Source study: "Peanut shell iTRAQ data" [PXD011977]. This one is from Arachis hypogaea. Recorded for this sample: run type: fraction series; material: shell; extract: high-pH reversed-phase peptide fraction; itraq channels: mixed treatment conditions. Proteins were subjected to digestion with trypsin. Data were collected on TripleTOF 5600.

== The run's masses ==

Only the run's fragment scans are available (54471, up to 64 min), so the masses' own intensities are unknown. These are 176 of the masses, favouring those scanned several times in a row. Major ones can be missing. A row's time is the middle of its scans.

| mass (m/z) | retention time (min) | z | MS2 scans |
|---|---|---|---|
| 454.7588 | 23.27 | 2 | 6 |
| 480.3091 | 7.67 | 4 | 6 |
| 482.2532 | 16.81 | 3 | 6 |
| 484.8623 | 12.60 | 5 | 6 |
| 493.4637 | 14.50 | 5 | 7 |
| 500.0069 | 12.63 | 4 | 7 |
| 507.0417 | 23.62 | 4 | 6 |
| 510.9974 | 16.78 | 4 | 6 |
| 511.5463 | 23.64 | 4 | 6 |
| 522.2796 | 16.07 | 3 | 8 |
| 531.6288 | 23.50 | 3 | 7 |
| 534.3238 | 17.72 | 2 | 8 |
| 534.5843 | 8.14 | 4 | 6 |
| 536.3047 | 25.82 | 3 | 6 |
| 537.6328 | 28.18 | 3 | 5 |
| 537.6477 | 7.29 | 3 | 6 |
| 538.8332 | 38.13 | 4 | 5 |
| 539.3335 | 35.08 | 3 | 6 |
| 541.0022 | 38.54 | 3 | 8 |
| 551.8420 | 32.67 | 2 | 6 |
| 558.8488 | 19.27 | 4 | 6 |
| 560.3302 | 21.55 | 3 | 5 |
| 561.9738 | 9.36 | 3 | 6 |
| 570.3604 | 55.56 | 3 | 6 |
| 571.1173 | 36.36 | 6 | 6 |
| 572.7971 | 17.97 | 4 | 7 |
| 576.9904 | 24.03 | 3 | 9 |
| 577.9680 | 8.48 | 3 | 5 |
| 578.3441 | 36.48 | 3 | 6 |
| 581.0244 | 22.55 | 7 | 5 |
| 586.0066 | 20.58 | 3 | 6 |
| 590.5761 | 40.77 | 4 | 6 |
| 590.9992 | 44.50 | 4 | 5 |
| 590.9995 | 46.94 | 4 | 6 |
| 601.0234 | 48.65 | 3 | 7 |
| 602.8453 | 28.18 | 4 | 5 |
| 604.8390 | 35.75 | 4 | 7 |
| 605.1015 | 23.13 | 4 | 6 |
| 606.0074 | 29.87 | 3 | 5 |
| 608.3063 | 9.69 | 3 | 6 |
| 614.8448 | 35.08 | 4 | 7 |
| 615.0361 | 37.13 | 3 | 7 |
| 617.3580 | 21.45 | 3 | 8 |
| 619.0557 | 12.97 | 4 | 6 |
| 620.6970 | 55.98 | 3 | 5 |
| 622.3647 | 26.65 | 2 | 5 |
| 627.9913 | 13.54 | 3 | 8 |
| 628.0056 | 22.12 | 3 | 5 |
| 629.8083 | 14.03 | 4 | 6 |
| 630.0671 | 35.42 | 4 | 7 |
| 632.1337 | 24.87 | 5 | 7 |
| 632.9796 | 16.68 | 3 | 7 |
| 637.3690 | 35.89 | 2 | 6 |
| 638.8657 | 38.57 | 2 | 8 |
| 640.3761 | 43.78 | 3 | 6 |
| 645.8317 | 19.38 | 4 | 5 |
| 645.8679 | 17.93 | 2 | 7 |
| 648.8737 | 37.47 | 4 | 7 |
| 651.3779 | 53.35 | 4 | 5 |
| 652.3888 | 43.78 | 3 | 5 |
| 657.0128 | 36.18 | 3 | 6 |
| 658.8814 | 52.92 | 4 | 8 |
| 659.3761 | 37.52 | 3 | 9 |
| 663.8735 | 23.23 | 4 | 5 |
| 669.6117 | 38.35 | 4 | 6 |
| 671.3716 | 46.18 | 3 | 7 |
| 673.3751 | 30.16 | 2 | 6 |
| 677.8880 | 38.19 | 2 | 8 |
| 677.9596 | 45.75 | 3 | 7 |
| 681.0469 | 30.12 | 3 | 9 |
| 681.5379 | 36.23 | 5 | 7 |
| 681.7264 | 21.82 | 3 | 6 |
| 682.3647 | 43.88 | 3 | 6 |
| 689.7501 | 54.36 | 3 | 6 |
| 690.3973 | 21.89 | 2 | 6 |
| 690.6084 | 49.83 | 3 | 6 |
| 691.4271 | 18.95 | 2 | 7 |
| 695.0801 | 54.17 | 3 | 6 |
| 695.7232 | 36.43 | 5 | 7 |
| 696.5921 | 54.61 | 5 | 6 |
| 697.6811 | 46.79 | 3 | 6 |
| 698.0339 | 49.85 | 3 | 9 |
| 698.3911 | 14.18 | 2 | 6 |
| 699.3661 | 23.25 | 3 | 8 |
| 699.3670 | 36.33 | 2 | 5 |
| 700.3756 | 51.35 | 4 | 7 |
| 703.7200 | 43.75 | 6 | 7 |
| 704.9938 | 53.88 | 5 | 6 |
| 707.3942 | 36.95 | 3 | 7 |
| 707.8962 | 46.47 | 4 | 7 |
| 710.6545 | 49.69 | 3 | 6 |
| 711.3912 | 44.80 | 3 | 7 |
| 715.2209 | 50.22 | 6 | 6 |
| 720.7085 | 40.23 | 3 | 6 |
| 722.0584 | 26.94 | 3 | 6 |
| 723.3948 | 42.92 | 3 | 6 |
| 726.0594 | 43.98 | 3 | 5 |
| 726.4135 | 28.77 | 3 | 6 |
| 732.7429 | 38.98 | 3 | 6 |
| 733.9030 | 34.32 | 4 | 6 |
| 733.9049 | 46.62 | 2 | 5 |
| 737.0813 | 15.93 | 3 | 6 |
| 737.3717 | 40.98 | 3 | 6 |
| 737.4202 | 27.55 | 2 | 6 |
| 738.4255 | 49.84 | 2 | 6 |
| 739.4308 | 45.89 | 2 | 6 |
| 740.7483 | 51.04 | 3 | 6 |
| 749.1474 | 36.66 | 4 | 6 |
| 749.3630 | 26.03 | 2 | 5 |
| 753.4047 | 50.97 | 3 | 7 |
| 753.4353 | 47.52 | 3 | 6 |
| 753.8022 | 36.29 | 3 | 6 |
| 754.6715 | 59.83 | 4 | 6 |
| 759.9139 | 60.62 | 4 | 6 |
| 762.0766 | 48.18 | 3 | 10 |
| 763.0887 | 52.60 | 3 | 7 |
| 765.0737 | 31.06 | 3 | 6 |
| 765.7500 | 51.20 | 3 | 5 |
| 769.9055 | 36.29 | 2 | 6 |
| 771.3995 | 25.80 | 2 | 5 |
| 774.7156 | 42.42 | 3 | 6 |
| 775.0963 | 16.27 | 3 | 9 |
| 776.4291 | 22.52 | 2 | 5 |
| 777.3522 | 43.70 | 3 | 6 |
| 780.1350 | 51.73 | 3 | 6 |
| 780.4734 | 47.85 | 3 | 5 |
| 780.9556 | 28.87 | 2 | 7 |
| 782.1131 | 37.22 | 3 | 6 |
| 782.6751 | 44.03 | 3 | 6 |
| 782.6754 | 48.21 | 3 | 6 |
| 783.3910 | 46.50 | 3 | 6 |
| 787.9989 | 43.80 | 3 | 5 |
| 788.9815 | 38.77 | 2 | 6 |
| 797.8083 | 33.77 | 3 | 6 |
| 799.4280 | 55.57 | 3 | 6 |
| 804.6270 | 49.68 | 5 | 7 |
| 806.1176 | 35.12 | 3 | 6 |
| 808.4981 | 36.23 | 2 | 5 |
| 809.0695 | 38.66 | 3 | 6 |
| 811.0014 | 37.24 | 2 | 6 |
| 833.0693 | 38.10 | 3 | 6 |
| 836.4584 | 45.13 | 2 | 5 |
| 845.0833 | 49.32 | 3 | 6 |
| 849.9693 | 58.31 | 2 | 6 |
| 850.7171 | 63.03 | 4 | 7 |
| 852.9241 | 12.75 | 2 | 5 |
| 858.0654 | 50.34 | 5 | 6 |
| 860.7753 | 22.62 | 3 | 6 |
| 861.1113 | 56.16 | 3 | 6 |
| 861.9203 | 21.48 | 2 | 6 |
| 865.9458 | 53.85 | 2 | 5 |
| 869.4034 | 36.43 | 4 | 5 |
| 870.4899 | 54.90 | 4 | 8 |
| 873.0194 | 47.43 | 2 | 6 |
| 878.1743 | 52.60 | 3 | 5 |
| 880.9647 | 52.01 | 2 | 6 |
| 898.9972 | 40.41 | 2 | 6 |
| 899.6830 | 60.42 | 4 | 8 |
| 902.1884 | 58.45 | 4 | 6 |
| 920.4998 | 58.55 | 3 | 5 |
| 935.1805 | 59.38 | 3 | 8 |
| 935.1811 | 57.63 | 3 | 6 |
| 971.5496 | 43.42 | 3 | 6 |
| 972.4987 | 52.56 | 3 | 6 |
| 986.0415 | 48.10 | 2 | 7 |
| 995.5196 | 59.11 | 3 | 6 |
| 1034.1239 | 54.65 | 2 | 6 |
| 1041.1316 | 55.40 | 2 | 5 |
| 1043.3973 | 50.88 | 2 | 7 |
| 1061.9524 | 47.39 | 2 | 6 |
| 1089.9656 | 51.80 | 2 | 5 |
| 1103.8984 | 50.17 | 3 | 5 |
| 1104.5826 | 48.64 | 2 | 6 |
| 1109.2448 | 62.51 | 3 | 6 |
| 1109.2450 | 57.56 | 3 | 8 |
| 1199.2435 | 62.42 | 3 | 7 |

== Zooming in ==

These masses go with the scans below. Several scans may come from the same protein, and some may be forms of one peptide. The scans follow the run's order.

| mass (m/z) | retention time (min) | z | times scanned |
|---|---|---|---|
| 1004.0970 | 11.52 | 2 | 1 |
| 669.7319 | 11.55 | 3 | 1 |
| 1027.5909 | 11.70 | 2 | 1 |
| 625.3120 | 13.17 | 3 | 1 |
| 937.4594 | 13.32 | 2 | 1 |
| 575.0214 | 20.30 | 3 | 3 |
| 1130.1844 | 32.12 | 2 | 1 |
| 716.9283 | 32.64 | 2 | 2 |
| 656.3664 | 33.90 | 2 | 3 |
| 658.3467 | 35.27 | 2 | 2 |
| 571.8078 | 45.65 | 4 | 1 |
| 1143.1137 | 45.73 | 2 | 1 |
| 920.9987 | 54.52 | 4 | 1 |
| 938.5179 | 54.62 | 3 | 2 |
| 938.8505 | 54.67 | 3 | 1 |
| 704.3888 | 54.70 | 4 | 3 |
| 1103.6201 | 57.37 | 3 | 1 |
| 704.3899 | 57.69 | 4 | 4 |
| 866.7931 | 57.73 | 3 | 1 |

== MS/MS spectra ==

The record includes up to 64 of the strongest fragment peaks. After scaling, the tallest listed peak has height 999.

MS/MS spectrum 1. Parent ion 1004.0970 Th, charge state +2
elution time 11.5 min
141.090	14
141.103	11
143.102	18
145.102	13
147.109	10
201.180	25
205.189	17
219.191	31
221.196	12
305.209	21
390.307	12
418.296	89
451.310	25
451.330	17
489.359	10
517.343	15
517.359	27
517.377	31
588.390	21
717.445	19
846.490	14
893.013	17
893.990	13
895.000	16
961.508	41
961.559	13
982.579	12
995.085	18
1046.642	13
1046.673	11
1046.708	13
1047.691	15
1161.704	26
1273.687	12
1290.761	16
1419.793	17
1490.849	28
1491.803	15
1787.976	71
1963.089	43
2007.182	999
Identified fragments:
p	2007.182
b1	418.296
b6	961.508
y7	1490.849
b2	517.359
y4	1161.704
y1	451.310
b4	717.445
p-H2O++	995.085
y6	1419.793
y5	1290.761
b5	846.490
a1	390.307
y3	1046.673
Proposed peptide: (+304.21)-LVAEEDYK(+304.21)K(+304.21), 0.99
Source protein: Malic enzyme (Ahy_A05g023259, A0A445D2W2)

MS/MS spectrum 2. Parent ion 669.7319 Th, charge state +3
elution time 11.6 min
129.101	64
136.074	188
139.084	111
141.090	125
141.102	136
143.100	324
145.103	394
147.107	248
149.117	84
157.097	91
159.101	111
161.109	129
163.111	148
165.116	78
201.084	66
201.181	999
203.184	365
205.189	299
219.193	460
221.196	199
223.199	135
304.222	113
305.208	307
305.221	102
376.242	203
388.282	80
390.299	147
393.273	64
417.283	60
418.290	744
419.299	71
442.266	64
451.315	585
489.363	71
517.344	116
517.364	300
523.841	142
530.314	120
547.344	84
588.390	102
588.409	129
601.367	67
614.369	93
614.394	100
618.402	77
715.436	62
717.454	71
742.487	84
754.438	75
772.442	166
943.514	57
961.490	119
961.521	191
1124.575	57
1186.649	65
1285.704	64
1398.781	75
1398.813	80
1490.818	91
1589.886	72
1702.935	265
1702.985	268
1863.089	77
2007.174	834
The same neutral mass as scan 1, at another charge and at about the same time. Shared peaks include that scan's b1, b2, b4, b6, y1 and y7.
Identified fragments:
p	2007.174
b1	418.290
y1	451.315
b2	517.364
b6	961.521
Y immonium	136.074
a1	390.299
y3++	523.841
b3	588.409
y7	1490.818
y8	1589.886
a2	489.363
b4	717.454
b6-H2O	943.514
b7	1124.575
Proposed peptide: (+304.21)-LVAEEDYK(+304.21)K(+304.21), 0.99
Source protein: Malic enzyme (Ahy_A05g023259, A0A445D2W2)

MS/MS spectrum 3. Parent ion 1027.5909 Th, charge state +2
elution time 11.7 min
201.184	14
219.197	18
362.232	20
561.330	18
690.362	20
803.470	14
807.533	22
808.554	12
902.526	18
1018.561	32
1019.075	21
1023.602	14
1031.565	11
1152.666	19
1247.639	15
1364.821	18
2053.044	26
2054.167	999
Identified fragments:
p	2054.167
y4	807.533
p-NH3++	1019.075
b4	690.362
b1	362.232
y7	1152.666
b3	561.330
b6	902.526
y9	1364.821
b9	1247.639
b5	803.470
y6	1023.602
b7	1031.565
Proposed peptide: (+304.21)-GQAELVETDSLK(+304.21)R, 0.99
Source protein: HP domain-containing protein (Ahy_A04g020442, A0A445DHP5)

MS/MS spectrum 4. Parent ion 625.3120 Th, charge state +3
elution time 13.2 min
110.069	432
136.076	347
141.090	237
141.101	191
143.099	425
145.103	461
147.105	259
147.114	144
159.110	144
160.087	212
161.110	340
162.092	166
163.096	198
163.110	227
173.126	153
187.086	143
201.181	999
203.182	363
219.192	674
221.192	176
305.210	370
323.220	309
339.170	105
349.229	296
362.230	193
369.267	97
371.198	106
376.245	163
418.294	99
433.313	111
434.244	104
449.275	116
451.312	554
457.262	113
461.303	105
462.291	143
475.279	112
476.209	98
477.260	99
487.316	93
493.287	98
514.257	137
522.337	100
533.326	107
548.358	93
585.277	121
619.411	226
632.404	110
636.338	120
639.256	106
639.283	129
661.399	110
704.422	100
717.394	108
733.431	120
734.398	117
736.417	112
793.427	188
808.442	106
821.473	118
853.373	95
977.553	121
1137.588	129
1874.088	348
Identified fragments:
whole tag	305.210
Y immonium	136.076
b6	793.427
y5	639.283
b5	736.417
b2-H2O	475.279
y4	476.209
b2	493.287
y7	853.373
Proposed peptide: (+304.21)-STVSGGVEDVYGEDR, 0.90
Source protein: Malic enzyme (Ahy_A05g023259, A0A445D2W2)

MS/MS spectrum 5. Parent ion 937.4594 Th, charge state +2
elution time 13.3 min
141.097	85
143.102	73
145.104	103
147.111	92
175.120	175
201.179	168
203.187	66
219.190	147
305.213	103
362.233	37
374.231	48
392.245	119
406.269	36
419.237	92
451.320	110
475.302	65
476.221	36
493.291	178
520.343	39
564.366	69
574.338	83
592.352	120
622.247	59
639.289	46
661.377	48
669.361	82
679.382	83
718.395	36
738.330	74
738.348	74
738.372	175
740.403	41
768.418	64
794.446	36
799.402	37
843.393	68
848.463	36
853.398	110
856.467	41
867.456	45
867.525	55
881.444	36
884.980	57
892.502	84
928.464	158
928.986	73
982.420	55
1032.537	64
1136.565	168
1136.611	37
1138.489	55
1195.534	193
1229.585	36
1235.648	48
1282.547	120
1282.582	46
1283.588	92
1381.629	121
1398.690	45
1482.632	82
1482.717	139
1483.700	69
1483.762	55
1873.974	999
Identified fragments:
y11	1195.534
b2	493.291
y1	175.120
b9	1136.565
p-H2O++	928.464
y13	1381.629
b3	592.352
y12	1282.547
b1	392.245
whole tag	305.213
b7	892.502
b4	679.382
y6	738.348
a3	564.366
y5-NH3	622.247
y8	982.420
y10	1138.489
b4-H2O	661.377
b10	1235.648
b11	1398.690
b5-H2O	718.395
Proposed peptide: (+304.21)-STVSGGVEDVYGEDR, 0.99
Source protein: Malic enzyme (Ahy_A05g023259, A0A445D2W2)

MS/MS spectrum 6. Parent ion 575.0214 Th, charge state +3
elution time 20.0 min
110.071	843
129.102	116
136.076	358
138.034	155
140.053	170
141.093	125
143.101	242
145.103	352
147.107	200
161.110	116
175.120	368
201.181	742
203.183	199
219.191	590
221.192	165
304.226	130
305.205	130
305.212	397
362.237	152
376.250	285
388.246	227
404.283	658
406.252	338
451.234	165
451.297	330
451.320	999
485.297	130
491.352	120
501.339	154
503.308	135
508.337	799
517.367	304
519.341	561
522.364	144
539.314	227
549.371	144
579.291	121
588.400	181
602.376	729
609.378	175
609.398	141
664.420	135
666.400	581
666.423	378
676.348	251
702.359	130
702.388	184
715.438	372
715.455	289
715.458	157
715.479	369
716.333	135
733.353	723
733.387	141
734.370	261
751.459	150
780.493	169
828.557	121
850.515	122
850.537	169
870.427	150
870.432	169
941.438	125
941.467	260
Identified fragments:
y1	451.320
y2	508.337
b3	602.376
whole tag	305.212
b4	715.458
y5	751.459
y4	664.420
b2	503.308
b2-H2O	485.297
b5	828.557
Proposed peptide: (+304.21)-PTVLIGSSGVGK(+304.21), 0.99
Source protein: Malic enzyme (Ahy_A05g023259, A0A445D2W2)

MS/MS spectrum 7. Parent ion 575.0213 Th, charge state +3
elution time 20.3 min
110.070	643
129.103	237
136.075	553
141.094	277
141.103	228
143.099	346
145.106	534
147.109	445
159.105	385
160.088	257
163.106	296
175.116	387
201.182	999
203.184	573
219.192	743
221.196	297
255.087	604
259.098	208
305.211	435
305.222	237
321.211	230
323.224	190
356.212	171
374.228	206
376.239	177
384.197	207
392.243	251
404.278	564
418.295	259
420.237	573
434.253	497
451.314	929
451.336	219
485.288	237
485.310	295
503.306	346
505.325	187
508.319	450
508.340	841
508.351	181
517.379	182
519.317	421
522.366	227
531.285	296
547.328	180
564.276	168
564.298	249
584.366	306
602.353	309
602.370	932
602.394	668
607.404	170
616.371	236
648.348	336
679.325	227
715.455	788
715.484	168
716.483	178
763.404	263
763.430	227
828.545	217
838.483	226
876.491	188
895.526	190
Same precursor as scan 6 and at about the same time. Shared peaks include that scan's b2, b3, b4, b5, y1 and y2.
Identified fragments:
b3	602.370
y1	451.314
y2	508.340
b4	715.455
whole tag	305.211
b2	503.306
y10-NH3++	602.353
b3-H2O	584.366
b2-H2O	485.310
y6	838.483
b5	828.545
y7	895.526
y5++	376.239
y3	607.404
Proposed peptide: (+304.21)-PTVLIGSSGVGK(+304.21), 0.99
Source protein: Malic enzyme (Ahy_A05g023259, A0A445D2W2)

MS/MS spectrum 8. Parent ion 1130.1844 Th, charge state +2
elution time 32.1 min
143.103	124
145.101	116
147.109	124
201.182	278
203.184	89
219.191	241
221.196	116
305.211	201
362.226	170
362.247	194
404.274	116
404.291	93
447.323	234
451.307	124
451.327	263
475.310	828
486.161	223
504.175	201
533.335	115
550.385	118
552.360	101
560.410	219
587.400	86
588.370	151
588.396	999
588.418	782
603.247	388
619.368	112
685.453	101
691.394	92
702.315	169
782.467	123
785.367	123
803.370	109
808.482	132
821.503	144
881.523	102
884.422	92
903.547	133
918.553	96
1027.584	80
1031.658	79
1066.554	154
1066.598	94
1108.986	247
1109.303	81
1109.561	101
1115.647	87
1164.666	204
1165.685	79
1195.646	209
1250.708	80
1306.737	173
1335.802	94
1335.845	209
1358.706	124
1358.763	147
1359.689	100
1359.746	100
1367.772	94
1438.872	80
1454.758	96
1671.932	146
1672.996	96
Identified fragments:
b3	588.396
b2	475.310
y1	451.327
a2	447.323
a3	560.410
y7	1164.666
whole tag	305.211
y12	1671.932
y4	821.503
b4	685.453
y3-NH3	691.394
b11	1438.872
Proposed peptide: (+304.21)-GLLPPTVISQQLQEK(+304.21), 0.90
Source protein: a variant or close relative of Malic enzyme (Ahy_A05g023259, A0A445D2W2)

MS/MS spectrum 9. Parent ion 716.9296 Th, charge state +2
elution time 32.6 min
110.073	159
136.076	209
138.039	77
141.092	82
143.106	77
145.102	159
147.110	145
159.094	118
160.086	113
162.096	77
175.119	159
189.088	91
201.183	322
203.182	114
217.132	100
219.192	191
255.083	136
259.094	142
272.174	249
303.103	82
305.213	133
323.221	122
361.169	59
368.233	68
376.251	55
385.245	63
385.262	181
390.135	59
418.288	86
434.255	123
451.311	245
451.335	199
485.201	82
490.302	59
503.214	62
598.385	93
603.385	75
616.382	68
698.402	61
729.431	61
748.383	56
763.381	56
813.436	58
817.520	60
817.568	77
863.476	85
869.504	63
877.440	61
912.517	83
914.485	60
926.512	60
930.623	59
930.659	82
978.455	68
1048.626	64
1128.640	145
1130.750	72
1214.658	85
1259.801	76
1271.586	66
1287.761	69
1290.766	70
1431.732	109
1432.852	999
Identified fragments:
p	1432.852
y3	385.262
y1	175.119
b7-NH3	1128.640
whole tag	305.213
b2	303.103
b4-H2O	485.201
y4	817.568
y8	1259.801
y7	1130.750
y3-NH3	368.233
b4	503.214
b3	390.135
y5	930.623
Proposed peptide: (+42.01)-MESILK(+304.21)PLR, 0.99
Source protein: a variant or close relative of Malic enzyme (Ahy_A05g023259, A0A445D2W2)

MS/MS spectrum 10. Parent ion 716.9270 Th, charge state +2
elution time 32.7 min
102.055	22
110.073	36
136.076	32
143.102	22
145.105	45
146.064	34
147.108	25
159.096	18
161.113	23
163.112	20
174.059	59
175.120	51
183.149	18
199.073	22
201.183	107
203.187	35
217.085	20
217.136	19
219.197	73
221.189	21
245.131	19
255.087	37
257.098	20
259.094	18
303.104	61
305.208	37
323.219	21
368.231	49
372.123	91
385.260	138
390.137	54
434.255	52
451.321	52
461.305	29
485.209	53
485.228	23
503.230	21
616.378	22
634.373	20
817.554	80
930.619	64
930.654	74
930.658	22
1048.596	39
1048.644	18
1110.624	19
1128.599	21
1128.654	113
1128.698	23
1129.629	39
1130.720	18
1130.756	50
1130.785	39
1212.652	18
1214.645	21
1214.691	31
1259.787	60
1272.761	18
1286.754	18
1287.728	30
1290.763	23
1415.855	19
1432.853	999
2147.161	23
The same precursor as scan 9 and at about the same time. The peaks in common include scan 9's b2, b3, y1, y3, y4, y7 and y8.
Identified fragments:
p	1432.853
y3	385.260
b3-H2O	372.123
y4	817.554
y5	930.654
b2	303.104
y8	1259.787
b1	174.059
b3	390.137
b4-H2O	485.209
y1	175.120
y7	1130.756
y3-NH3	368.231
b6	1048.596
a1	146.064
E immonium	102.055
Proposed peptide: (+42.01)-MESILK(+304.21)PLR, 0.99
Source protein: a variant or close relative of Malic enzyme (Ahy_A05g023259, A0A445D2W2)

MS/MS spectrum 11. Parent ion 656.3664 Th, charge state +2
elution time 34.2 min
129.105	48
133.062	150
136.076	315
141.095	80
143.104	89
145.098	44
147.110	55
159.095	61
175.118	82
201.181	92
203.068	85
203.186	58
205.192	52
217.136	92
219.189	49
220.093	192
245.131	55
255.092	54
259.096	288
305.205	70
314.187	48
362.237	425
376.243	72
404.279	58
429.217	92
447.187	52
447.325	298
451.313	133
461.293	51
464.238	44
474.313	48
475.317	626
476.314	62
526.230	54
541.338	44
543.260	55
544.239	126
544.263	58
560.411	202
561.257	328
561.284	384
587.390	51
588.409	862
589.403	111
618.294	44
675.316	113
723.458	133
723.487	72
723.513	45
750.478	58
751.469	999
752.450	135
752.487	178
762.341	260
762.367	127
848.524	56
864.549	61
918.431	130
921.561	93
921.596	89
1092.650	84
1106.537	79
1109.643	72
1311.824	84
Identified fragments:
b4	751.469
b3	588.409
b2	475.317
b1	362.237
Y immonium	136.076
a2	447.325
a3	560.411
y2	220.093
y1	133.062
y5-NH3	544.239
internal-PF-CO	217.136
internal-PPFS	429.217
y2-NH3	203.068
b7	1092.650
b5	848.524
y5-H2O	543.260
internal-PF	245.131
y4-NH3	447.187
Proposed peptide: (+304.21)-GLIYPPFSN, 0.99
Source protein: Malic enzyme (Ahy_A05g023259, A0A445D2W2)

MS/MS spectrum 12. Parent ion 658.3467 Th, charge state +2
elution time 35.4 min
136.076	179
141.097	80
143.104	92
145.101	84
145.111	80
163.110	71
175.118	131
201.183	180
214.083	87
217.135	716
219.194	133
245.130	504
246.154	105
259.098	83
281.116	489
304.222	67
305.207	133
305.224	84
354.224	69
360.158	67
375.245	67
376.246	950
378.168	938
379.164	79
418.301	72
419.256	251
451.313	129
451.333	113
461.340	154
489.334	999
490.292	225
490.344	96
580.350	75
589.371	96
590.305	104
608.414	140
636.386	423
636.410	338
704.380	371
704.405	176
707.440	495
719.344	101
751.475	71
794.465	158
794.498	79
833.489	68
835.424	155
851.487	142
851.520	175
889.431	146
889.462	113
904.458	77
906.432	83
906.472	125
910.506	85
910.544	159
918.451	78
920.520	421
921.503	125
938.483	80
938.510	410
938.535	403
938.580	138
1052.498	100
Identified fragments:
b2	489.334
b1	376.246
y3	378.168
internal-PF-CO	217.135
internal-PF	245.130
b4	707.440
y2	281.116
b7-H2O	920.520
b7	938.535
b3	636.410
b5	794.465
a2	461.340
b6	851.487
a3	608.414
b6-H2O	833.489
y3-H2O	360.158
Proposed peptide: (+304.21)-AIFASGSPFD, 0.99
Source protein: Malic enzyme (Ahy_A05g023259, A0A445D2W2)

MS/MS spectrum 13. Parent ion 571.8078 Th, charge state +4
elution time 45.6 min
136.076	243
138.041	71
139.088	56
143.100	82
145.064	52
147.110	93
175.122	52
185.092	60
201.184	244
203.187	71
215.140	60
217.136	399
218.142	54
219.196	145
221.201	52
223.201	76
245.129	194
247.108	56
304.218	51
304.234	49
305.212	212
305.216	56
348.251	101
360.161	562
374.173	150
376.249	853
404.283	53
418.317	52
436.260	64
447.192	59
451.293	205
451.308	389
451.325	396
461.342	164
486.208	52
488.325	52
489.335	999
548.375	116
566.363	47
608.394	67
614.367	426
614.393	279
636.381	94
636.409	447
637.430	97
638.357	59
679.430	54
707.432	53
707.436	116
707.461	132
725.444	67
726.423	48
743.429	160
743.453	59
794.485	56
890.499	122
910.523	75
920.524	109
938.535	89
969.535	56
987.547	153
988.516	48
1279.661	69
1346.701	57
Against scan 12, the neutral mass is about 968.52 Da heavier. Shared peaks include scan 12's b1, b2, b3, b4 and b7. Moved by the same mass: that scan's y3 to 1346.701 (y8 here).
Identified fragments:
b2	489.335
b1	376.249
internal-PFD	360.161
b3	636.409
internal-PF-CO	217.136
y1	451.325
y2	614.393
Y immonium	136.076
internal-PF	245.129
a2	461.342
y3	743.429
y5	987.547
internal-PFE	374.173
y4	890.499
b4	707.436
b7-H2O	920.524
a1	348.251
b7	938.535
b10-H2O	1279.661
internal-SP	185.092
internal-SPFD	447.192
y8	1346.701
y5-H2O	969.535
whole tag	305.216
b5	794.485
internal-PF-CO isotope	218.142
Proposed peptide: (+304.21)-AIFASGSPFDPFEYK(+304.21), 0.99
Source protein: Malic enzyme (Ahy_A05g023259, A0A445D2W2)

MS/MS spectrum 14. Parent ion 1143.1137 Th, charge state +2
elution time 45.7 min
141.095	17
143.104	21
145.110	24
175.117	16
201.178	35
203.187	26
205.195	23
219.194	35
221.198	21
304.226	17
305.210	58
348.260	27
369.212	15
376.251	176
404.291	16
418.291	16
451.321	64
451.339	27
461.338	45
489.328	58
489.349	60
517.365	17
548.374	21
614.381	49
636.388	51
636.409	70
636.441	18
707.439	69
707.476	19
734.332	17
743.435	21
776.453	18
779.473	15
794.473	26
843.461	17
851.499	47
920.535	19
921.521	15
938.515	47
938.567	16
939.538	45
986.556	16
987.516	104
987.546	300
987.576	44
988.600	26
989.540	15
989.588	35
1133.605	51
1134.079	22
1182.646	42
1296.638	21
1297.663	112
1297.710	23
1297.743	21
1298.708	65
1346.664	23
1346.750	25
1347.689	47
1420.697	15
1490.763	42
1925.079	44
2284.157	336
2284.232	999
Identified fragments:
y5	987.546
b1	376.251
b10	1297.663
b3	636.409
b4	707.439
y1	451.321
b2	489.328
p-H2O++	1133.605
y2	614.381
b6	851.499
b7	938.515
a2	461.338
y10	1490.763
b9	1182.646
a1	348.260
b5	794.473
p-NH3++	1134.079
y3	743.435
b5-H2O	776.453
Proposed peptide: (+304.21)-AIFASGSPFDPFEYK(+304.21) picked at isotope +1, 0.99
Source protein: Malic enzyme (Ahy_A05g023259, A0A445D2W2)

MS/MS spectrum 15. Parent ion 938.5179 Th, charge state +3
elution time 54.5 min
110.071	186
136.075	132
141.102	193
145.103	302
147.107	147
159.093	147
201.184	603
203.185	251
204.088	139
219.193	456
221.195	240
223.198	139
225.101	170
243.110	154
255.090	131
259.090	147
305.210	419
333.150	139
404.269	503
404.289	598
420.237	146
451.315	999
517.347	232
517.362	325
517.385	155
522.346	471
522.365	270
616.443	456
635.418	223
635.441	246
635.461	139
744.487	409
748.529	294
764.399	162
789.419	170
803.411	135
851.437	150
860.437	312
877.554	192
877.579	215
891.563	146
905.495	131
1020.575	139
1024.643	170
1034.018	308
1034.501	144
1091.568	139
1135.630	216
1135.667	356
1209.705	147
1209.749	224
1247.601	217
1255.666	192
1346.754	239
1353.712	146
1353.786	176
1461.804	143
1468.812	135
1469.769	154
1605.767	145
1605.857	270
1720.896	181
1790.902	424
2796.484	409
Identified fragments:
y1	451.315
b1	404.289
y2	522.346
b3	616.443
whole tag	305.210
b4	744.487
b2	517.362
y4	748.529
y3	635.441
y9	1346.754
b7	1135.630
y5	877.554
H immonium	110.071
y6	1024.643
b12-NH3++	851.437
y8	1209.705
b9	1353.712
b5	891.563
Proposed peptide: (+304.21)-VLVQFEDFANHNAFELLAK(+304.21), 0.99
Source protein: Malic enzyme (Ahy_A05g023259, A0A445D2W2)

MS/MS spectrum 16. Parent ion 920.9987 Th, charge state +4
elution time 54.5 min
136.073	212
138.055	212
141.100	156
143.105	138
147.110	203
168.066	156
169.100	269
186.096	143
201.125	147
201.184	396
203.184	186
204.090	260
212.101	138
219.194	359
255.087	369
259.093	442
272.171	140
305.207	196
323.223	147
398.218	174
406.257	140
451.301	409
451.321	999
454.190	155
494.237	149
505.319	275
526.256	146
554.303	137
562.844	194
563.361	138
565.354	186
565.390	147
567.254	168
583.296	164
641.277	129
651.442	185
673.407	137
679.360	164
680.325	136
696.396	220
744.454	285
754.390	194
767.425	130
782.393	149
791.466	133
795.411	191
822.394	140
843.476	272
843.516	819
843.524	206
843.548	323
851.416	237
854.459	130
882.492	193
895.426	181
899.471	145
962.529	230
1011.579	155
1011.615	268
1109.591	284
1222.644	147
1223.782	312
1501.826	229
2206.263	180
Identified fragments:
y1	451.321
b10	1223.782
b5	744.454
y7	1109.591
b2	505.319
b8	1011.615
y3	696.396
b6	843.524
y2	565.354
y3-NH3	679.360
b1	406.257
b4	673.407
y4	767.425
Proposed peptide: (+304.21)-TVPAAVPAIVFLSGGQSEEEATLN(+0.98)LNAMNK(+304.21), 0.50; alternatively (+304.21)-TVPAAVPAIVFLSGGQSEEEATLNLN(+0.98)AMNK(+304.21), 0.35; alternatively none of these, 0.15
The doubt is over which residue is modified.
Source protein: Fructose-bisphosphate aldolase (Ahy_B06g083092, A0A444YP93)

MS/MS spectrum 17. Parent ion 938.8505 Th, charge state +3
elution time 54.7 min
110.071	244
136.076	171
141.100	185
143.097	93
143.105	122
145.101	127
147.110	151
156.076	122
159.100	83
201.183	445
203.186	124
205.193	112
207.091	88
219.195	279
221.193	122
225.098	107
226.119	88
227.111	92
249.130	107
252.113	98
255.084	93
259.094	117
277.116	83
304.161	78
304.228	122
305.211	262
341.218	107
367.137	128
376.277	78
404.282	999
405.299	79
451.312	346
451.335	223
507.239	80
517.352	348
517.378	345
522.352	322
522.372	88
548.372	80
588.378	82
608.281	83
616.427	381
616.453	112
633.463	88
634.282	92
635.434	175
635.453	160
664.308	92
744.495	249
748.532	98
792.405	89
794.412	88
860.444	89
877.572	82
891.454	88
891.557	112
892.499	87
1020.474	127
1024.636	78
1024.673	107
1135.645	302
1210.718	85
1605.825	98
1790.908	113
Relative to scan 15, the neutral mass is about 1.00 Da heavier. Shared peaks include scan 15's b5, b7, y1, y2, y3, y4, y5 and y6.
Identified fragments:
b1	404.282
b3	616.427
y1	451.312
y2	522.352
b7	1135.645
whole tag	305.211
b4	744.495
H immonium	110.071
y3	635.434
internal-N(+0.98)HN	367.137
b13	1790.908
b5	891.557
internal-LVQ	341.218
b11	1605.825
y4	748.532
b12++	860.444
b11-H2O++	794.412
y5	877.572
y6	1024.636
Proposed peptide: (+304.21)-VLVQFEDFAN(+0.98)HNAFELLAK(+304.21), 0.50; alternatively (+304.21)-VLVQFEDFANHN(+0.98)AFELLAK(+304.21), 0.45
The doubt is over which residue is modified.
Source protein: Malic enzyme (Ahy_A05g023259, A0A445D2W2)

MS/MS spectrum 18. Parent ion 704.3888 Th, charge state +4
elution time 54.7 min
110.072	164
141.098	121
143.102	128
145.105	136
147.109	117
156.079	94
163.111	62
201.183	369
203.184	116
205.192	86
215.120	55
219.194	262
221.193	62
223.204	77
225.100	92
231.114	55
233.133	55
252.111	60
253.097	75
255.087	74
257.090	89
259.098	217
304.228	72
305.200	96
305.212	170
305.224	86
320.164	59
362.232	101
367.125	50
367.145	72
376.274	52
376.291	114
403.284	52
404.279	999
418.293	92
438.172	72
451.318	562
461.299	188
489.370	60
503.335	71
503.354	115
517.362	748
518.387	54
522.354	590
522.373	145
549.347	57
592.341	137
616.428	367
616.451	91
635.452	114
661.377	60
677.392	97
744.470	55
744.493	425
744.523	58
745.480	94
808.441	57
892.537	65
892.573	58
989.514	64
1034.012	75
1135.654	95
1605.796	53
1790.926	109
Identified fragments:
b1	404.279
b2	517.362
y2	522.354
y1	451.318
b4	744.493
b3	616.428
whole tag	305.212
H immonium	110.072
a1	376.291
y3	635.452
b13	1790.926
b15++	1034.012
internal-AN(+0.98)HN	438.172
a2	489.370
b11	1605.796
Proposed peptide: (+304.21)-VLVQFEDFAN(+0.98)HNAFELLAK(+304.21), 0.45; alternatively (+304.21)-VLVQFEDFANHN(+0.98)AFELLAK(+304.21), 0.40; alternatively (+304.21)-VLVQFEDFANHNAFELLAK(+304.21) picked at isotope +1, 0.05; alternatively (+304.21)-VLVQ(+0.98)FEDFANHNAFELLAK(+304.21), 0.05
Source protein: Malic enzyme (Ahy_A05g023259, A0A445D2W2)

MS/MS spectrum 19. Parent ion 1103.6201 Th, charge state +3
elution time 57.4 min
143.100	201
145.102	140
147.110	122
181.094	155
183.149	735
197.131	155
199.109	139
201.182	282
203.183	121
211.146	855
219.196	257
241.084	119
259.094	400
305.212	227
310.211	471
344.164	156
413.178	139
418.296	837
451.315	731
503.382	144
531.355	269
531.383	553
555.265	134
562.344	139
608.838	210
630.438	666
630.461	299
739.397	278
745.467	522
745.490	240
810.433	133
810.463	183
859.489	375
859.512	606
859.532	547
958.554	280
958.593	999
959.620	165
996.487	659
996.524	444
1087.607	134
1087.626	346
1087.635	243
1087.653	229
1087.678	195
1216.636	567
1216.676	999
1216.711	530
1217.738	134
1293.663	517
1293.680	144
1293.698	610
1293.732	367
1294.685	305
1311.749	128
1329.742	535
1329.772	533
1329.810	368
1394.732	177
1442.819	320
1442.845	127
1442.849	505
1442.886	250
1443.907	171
Identified fragments:
b6	958.593
b8	1216.676
b1	418.296
y1	451.315
b3	630.438
b5	859.512
b2	531.383
b9	1329.742
b4	745.467
internal-PIV	310.211
y6	996.524
b7	1087.626
y3	739.397
whole tag	305.212
y10	1394.732
a2	503.382
y9	1293.680
y2-NH3	562.344
y4	810.433
b9-H2O	1311.749
b10	1442.845
Proposed peptide: (+304.21)-LLVDNVEELLPIVYTPTVGEAC(+57.02)QK(+304.21), 0.99
Source protein: Malic enzyme (Ahy_A05g023259, A0A445D2W2)

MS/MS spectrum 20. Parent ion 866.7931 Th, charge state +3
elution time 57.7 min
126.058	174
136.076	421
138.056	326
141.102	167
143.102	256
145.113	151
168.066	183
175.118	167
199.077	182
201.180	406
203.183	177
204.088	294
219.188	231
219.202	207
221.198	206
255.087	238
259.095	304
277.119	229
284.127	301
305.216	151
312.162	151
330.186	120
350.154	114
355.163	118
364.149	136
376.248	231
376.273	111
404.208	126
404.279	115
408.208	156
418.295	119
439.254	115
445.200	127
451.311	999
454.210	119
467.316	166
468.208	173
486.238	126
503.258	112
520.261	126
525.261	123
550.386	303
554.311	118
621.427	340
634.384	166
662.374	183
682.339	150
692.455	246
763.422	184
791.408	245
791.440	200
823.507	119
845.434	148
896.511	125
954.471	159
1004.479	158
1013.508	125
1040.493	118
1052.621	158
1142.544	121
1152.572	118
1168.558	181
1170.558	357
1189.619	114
Identified fragments:
y1	451.311
Y immonium	136.076
b8	1170.558
y3	621.427
y2	550.386
y4	692.455
b5	791.408
b1	376.248
a5	763.422
b4	662.374
a4	634.384
b6	954.471
internal-SEF	364.149
Proposed peptide: (+304.21)-ATGQEYSELLSEFM(+15.99)AAVK(+304.21), 0.99
Source protein: Malic enzyme (Ahy_A05g023259, A0A445D2W2)

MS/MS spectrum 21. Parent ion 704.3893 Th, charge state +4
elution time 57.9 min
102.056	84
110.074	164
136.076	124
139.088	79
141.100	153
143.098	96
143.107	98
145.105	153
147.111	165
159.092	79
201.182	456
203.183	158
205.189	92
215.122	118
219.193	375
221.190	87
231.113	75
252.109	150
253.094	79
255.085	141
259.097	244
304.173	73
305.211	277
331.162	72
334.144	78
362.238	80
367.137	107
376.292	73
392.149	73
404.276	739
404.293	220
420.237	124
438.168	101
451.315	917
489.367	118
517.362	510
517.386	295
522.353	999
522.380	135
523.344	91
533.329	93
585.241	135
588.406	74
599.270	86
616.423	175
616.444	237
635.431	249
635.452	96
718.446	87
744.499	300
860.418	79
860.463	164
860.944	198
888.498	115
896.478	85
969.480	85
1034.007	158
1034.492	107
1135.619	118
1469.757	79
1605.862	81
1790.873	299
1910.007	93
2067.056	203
Relative to scan 15, the neutral mass is about 1.00 Da heavier. Shared peaks include scan 15's b2, b3, b4, b7, y1, y2 and y3.
Identified fragments:
y2	522.353
y1	451.315
b1	404.276
b2	517.362
b4	744.499
b13	1790.873
whole tag	305.211
y3	635.431
b3	616.444
H immonium	110.074
b15++	1034.007
internal-HN	252.109
a2	489.367
b7	1135.619
internal-N(+0.98)HN	367.137
internal-AN(+0.98)HN	438.168
b14++	969.480
b12++	860.418
a1	376.292
Proposed peptide: (+304.21)-VLVQFEDFAN(+0.98)HNAFELLAK(+304.21), 0.50; alternatively (+304.21)-VLVQFEDFANHN(+0.98)AFELLAK(+304.21), 0.45
The doubt is over which residue is modified.
Source protein: Malic enzyme (Ahy_A05g023259, A0A445D2W2)

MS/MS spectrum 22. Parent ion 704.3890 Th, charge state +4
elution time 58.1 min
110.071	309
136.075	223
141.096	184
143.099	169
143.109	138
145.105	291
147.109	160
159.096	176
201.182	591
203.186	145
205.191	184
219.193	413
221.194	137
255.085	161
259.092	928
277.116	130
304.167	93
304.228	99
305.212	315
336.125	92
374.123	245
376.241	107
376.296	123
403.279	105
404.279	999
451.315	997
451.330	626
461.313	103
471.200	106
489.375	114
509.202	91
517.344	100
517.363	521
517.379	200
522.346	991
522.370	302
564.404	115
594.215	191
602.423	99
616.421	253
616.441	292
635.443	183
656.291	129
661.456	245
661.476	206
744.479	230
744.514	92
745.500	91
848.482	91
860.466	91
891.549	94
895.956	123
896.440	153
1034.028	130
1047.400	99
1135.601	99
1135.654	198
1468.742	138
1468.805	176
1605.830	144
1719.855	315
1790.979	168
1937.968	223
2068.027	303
Compared with scan 15, the neutral mass is about 1.00 Da heavier. Recurring here: that scan's b1, b2, b3, b4, b5, y1, y2 and y3.
Identified fragments:
b1	404.279
y1	451.315
y2	522.346
b2	517.363
whole tag	305.212
b12	1719.855
H immonium	110.071
b3	616.441
b4	744.479
b14	1937.968
y3	635.443
b11	1605.830
b10	1468.742
b15++	1034.028
b13++	895.956
a2	489.375
internal-FAN(+0.98)H	471.200
b5	891.549
Proposed peptide: (+304.21)-VLVQFEDFAN(+0.98)HNAFELLAK(+304.21), 0.60; alternatively (+304.21)-VLVQFEDFANHN(+0.98)AFELLAK(+304.21), 0.30
The doubt is over which residue is modified.
Source protein: Malic enzyme (Ahy_A05g023259, A0A445D2W2)

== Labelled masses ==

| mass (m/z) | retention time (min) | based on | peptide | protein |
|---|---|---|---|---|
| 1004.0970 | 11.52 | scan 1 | (+304.21)-LVAEEDYK(+304.21)K(+304.21) | Malic enzyme (A0A445D2W2) |
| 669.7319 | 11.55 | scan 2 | (+304.21)-LVAEEDYK(+304.21)K(+304.21) | Malic enzyme (A0A445D2W2) |
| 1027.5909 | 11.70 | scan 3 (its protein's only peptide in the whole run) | (+304.21)-GQAELVETDSLK(+304.21)R | HP domain-containing protein (A0A445DHP5) (rests on one peptide) |
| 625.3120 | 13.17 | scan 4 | (+304.21)-STVSGGVEDVYGEDR | Malic enzyme (A0A445D2W2) |
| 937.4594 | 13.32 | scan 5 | (+304.21)-STVSGGVEDVYGEDR | Malic enzyme (A0A445D2W2) |
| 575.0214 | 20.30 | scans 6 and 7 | (+304.21)-PTVLIGSSGVGK(+304.21) | Malic enzyme (A0A445D2W2) |
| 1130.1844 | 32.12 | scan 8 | (+304.21)-GLLPPTVISQQLQEK(+304.21) | a variant or close relative of Malic enzyme (A0A445D2W2) |
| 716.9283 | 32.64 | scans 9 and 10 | (+42.01)-MESILK(+304.21)PLR | a variant or close relative of Malic enzyme (A0A445D2W2) |
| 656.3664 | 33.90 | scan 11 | (+304.21)-GLIYPPFSN | Malic enzyme (A0A445D2W2) |
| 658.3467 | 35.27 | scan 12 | (+304.21)-AIFASGSPFD | Malic enzyme (A0A445D2W2) |
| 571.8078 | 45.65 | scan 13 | (+304.21)-AIFASGSPFDPFEYK(+304.21) | Malic enzyme (A0A445D2W2) |
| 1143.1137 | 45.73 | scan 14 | (+304.21)-AIFASGSPFDPFEYK(+304.21) picked at isotope +1 | Malic enzyme (A0A445D2W2) |
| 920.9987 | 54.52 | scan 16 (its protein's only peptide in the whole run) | (+304.21)-TVPAAVPAIVFLSGGQSEEEATLN(+0.98)LNAMNK(+304.21) (site uncertain) | Fructose-bisphosphate aldolase (A0A444YP93) (rests on one peptide) |
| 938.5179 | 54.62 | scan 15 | (+304.21)-VLVQFEDFANHNAFELLAK(+304.21) | Malic enzyme (A0A445D2W2) |
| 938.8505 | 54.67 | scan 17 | (+304.21)-VLVQFEDFAN(+0.98)HNAFELLAK(+304.21) (site uncertain) | Malic enzyme (A0A445D2W2) |
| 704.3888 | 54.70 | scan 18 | (+304.21)-VLVQFEDFAN(+0.98)HNAFELLAK(+304.21) (modification uncertain) | Malic enzyme (A0A445D2W2) |
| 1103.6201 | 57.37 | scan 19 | (+304.21)-LLVDNVEELLPIVYTPTVGEAC(+57.02)QK(+304.21) | Malic enzyme (A0A445D2W2) |
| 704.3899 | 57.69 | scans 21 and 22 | (+304.21)-VLVQFEDFAN(+0.98)HNAFELLAK(+304.21) (site uncertain) | Malic enzyme (A0A445D2W2) |
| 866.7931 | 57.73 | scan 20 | (+304.21)-ATGQEYSELLSEFM(+15.99)AAVK(+304.21) | Malic enzyme (A0A445D2W2) |

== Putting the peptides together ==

- Scans 1, 2, 4, 5, 6, 7, 8, 9, 10, 11, 12, 13, 14, 15, 17, 18, 19, 20, 21 and 22: 11 peptides of Malic enzyme (Ahy_A05g023259, A0A445D2W2) or of its close relatives.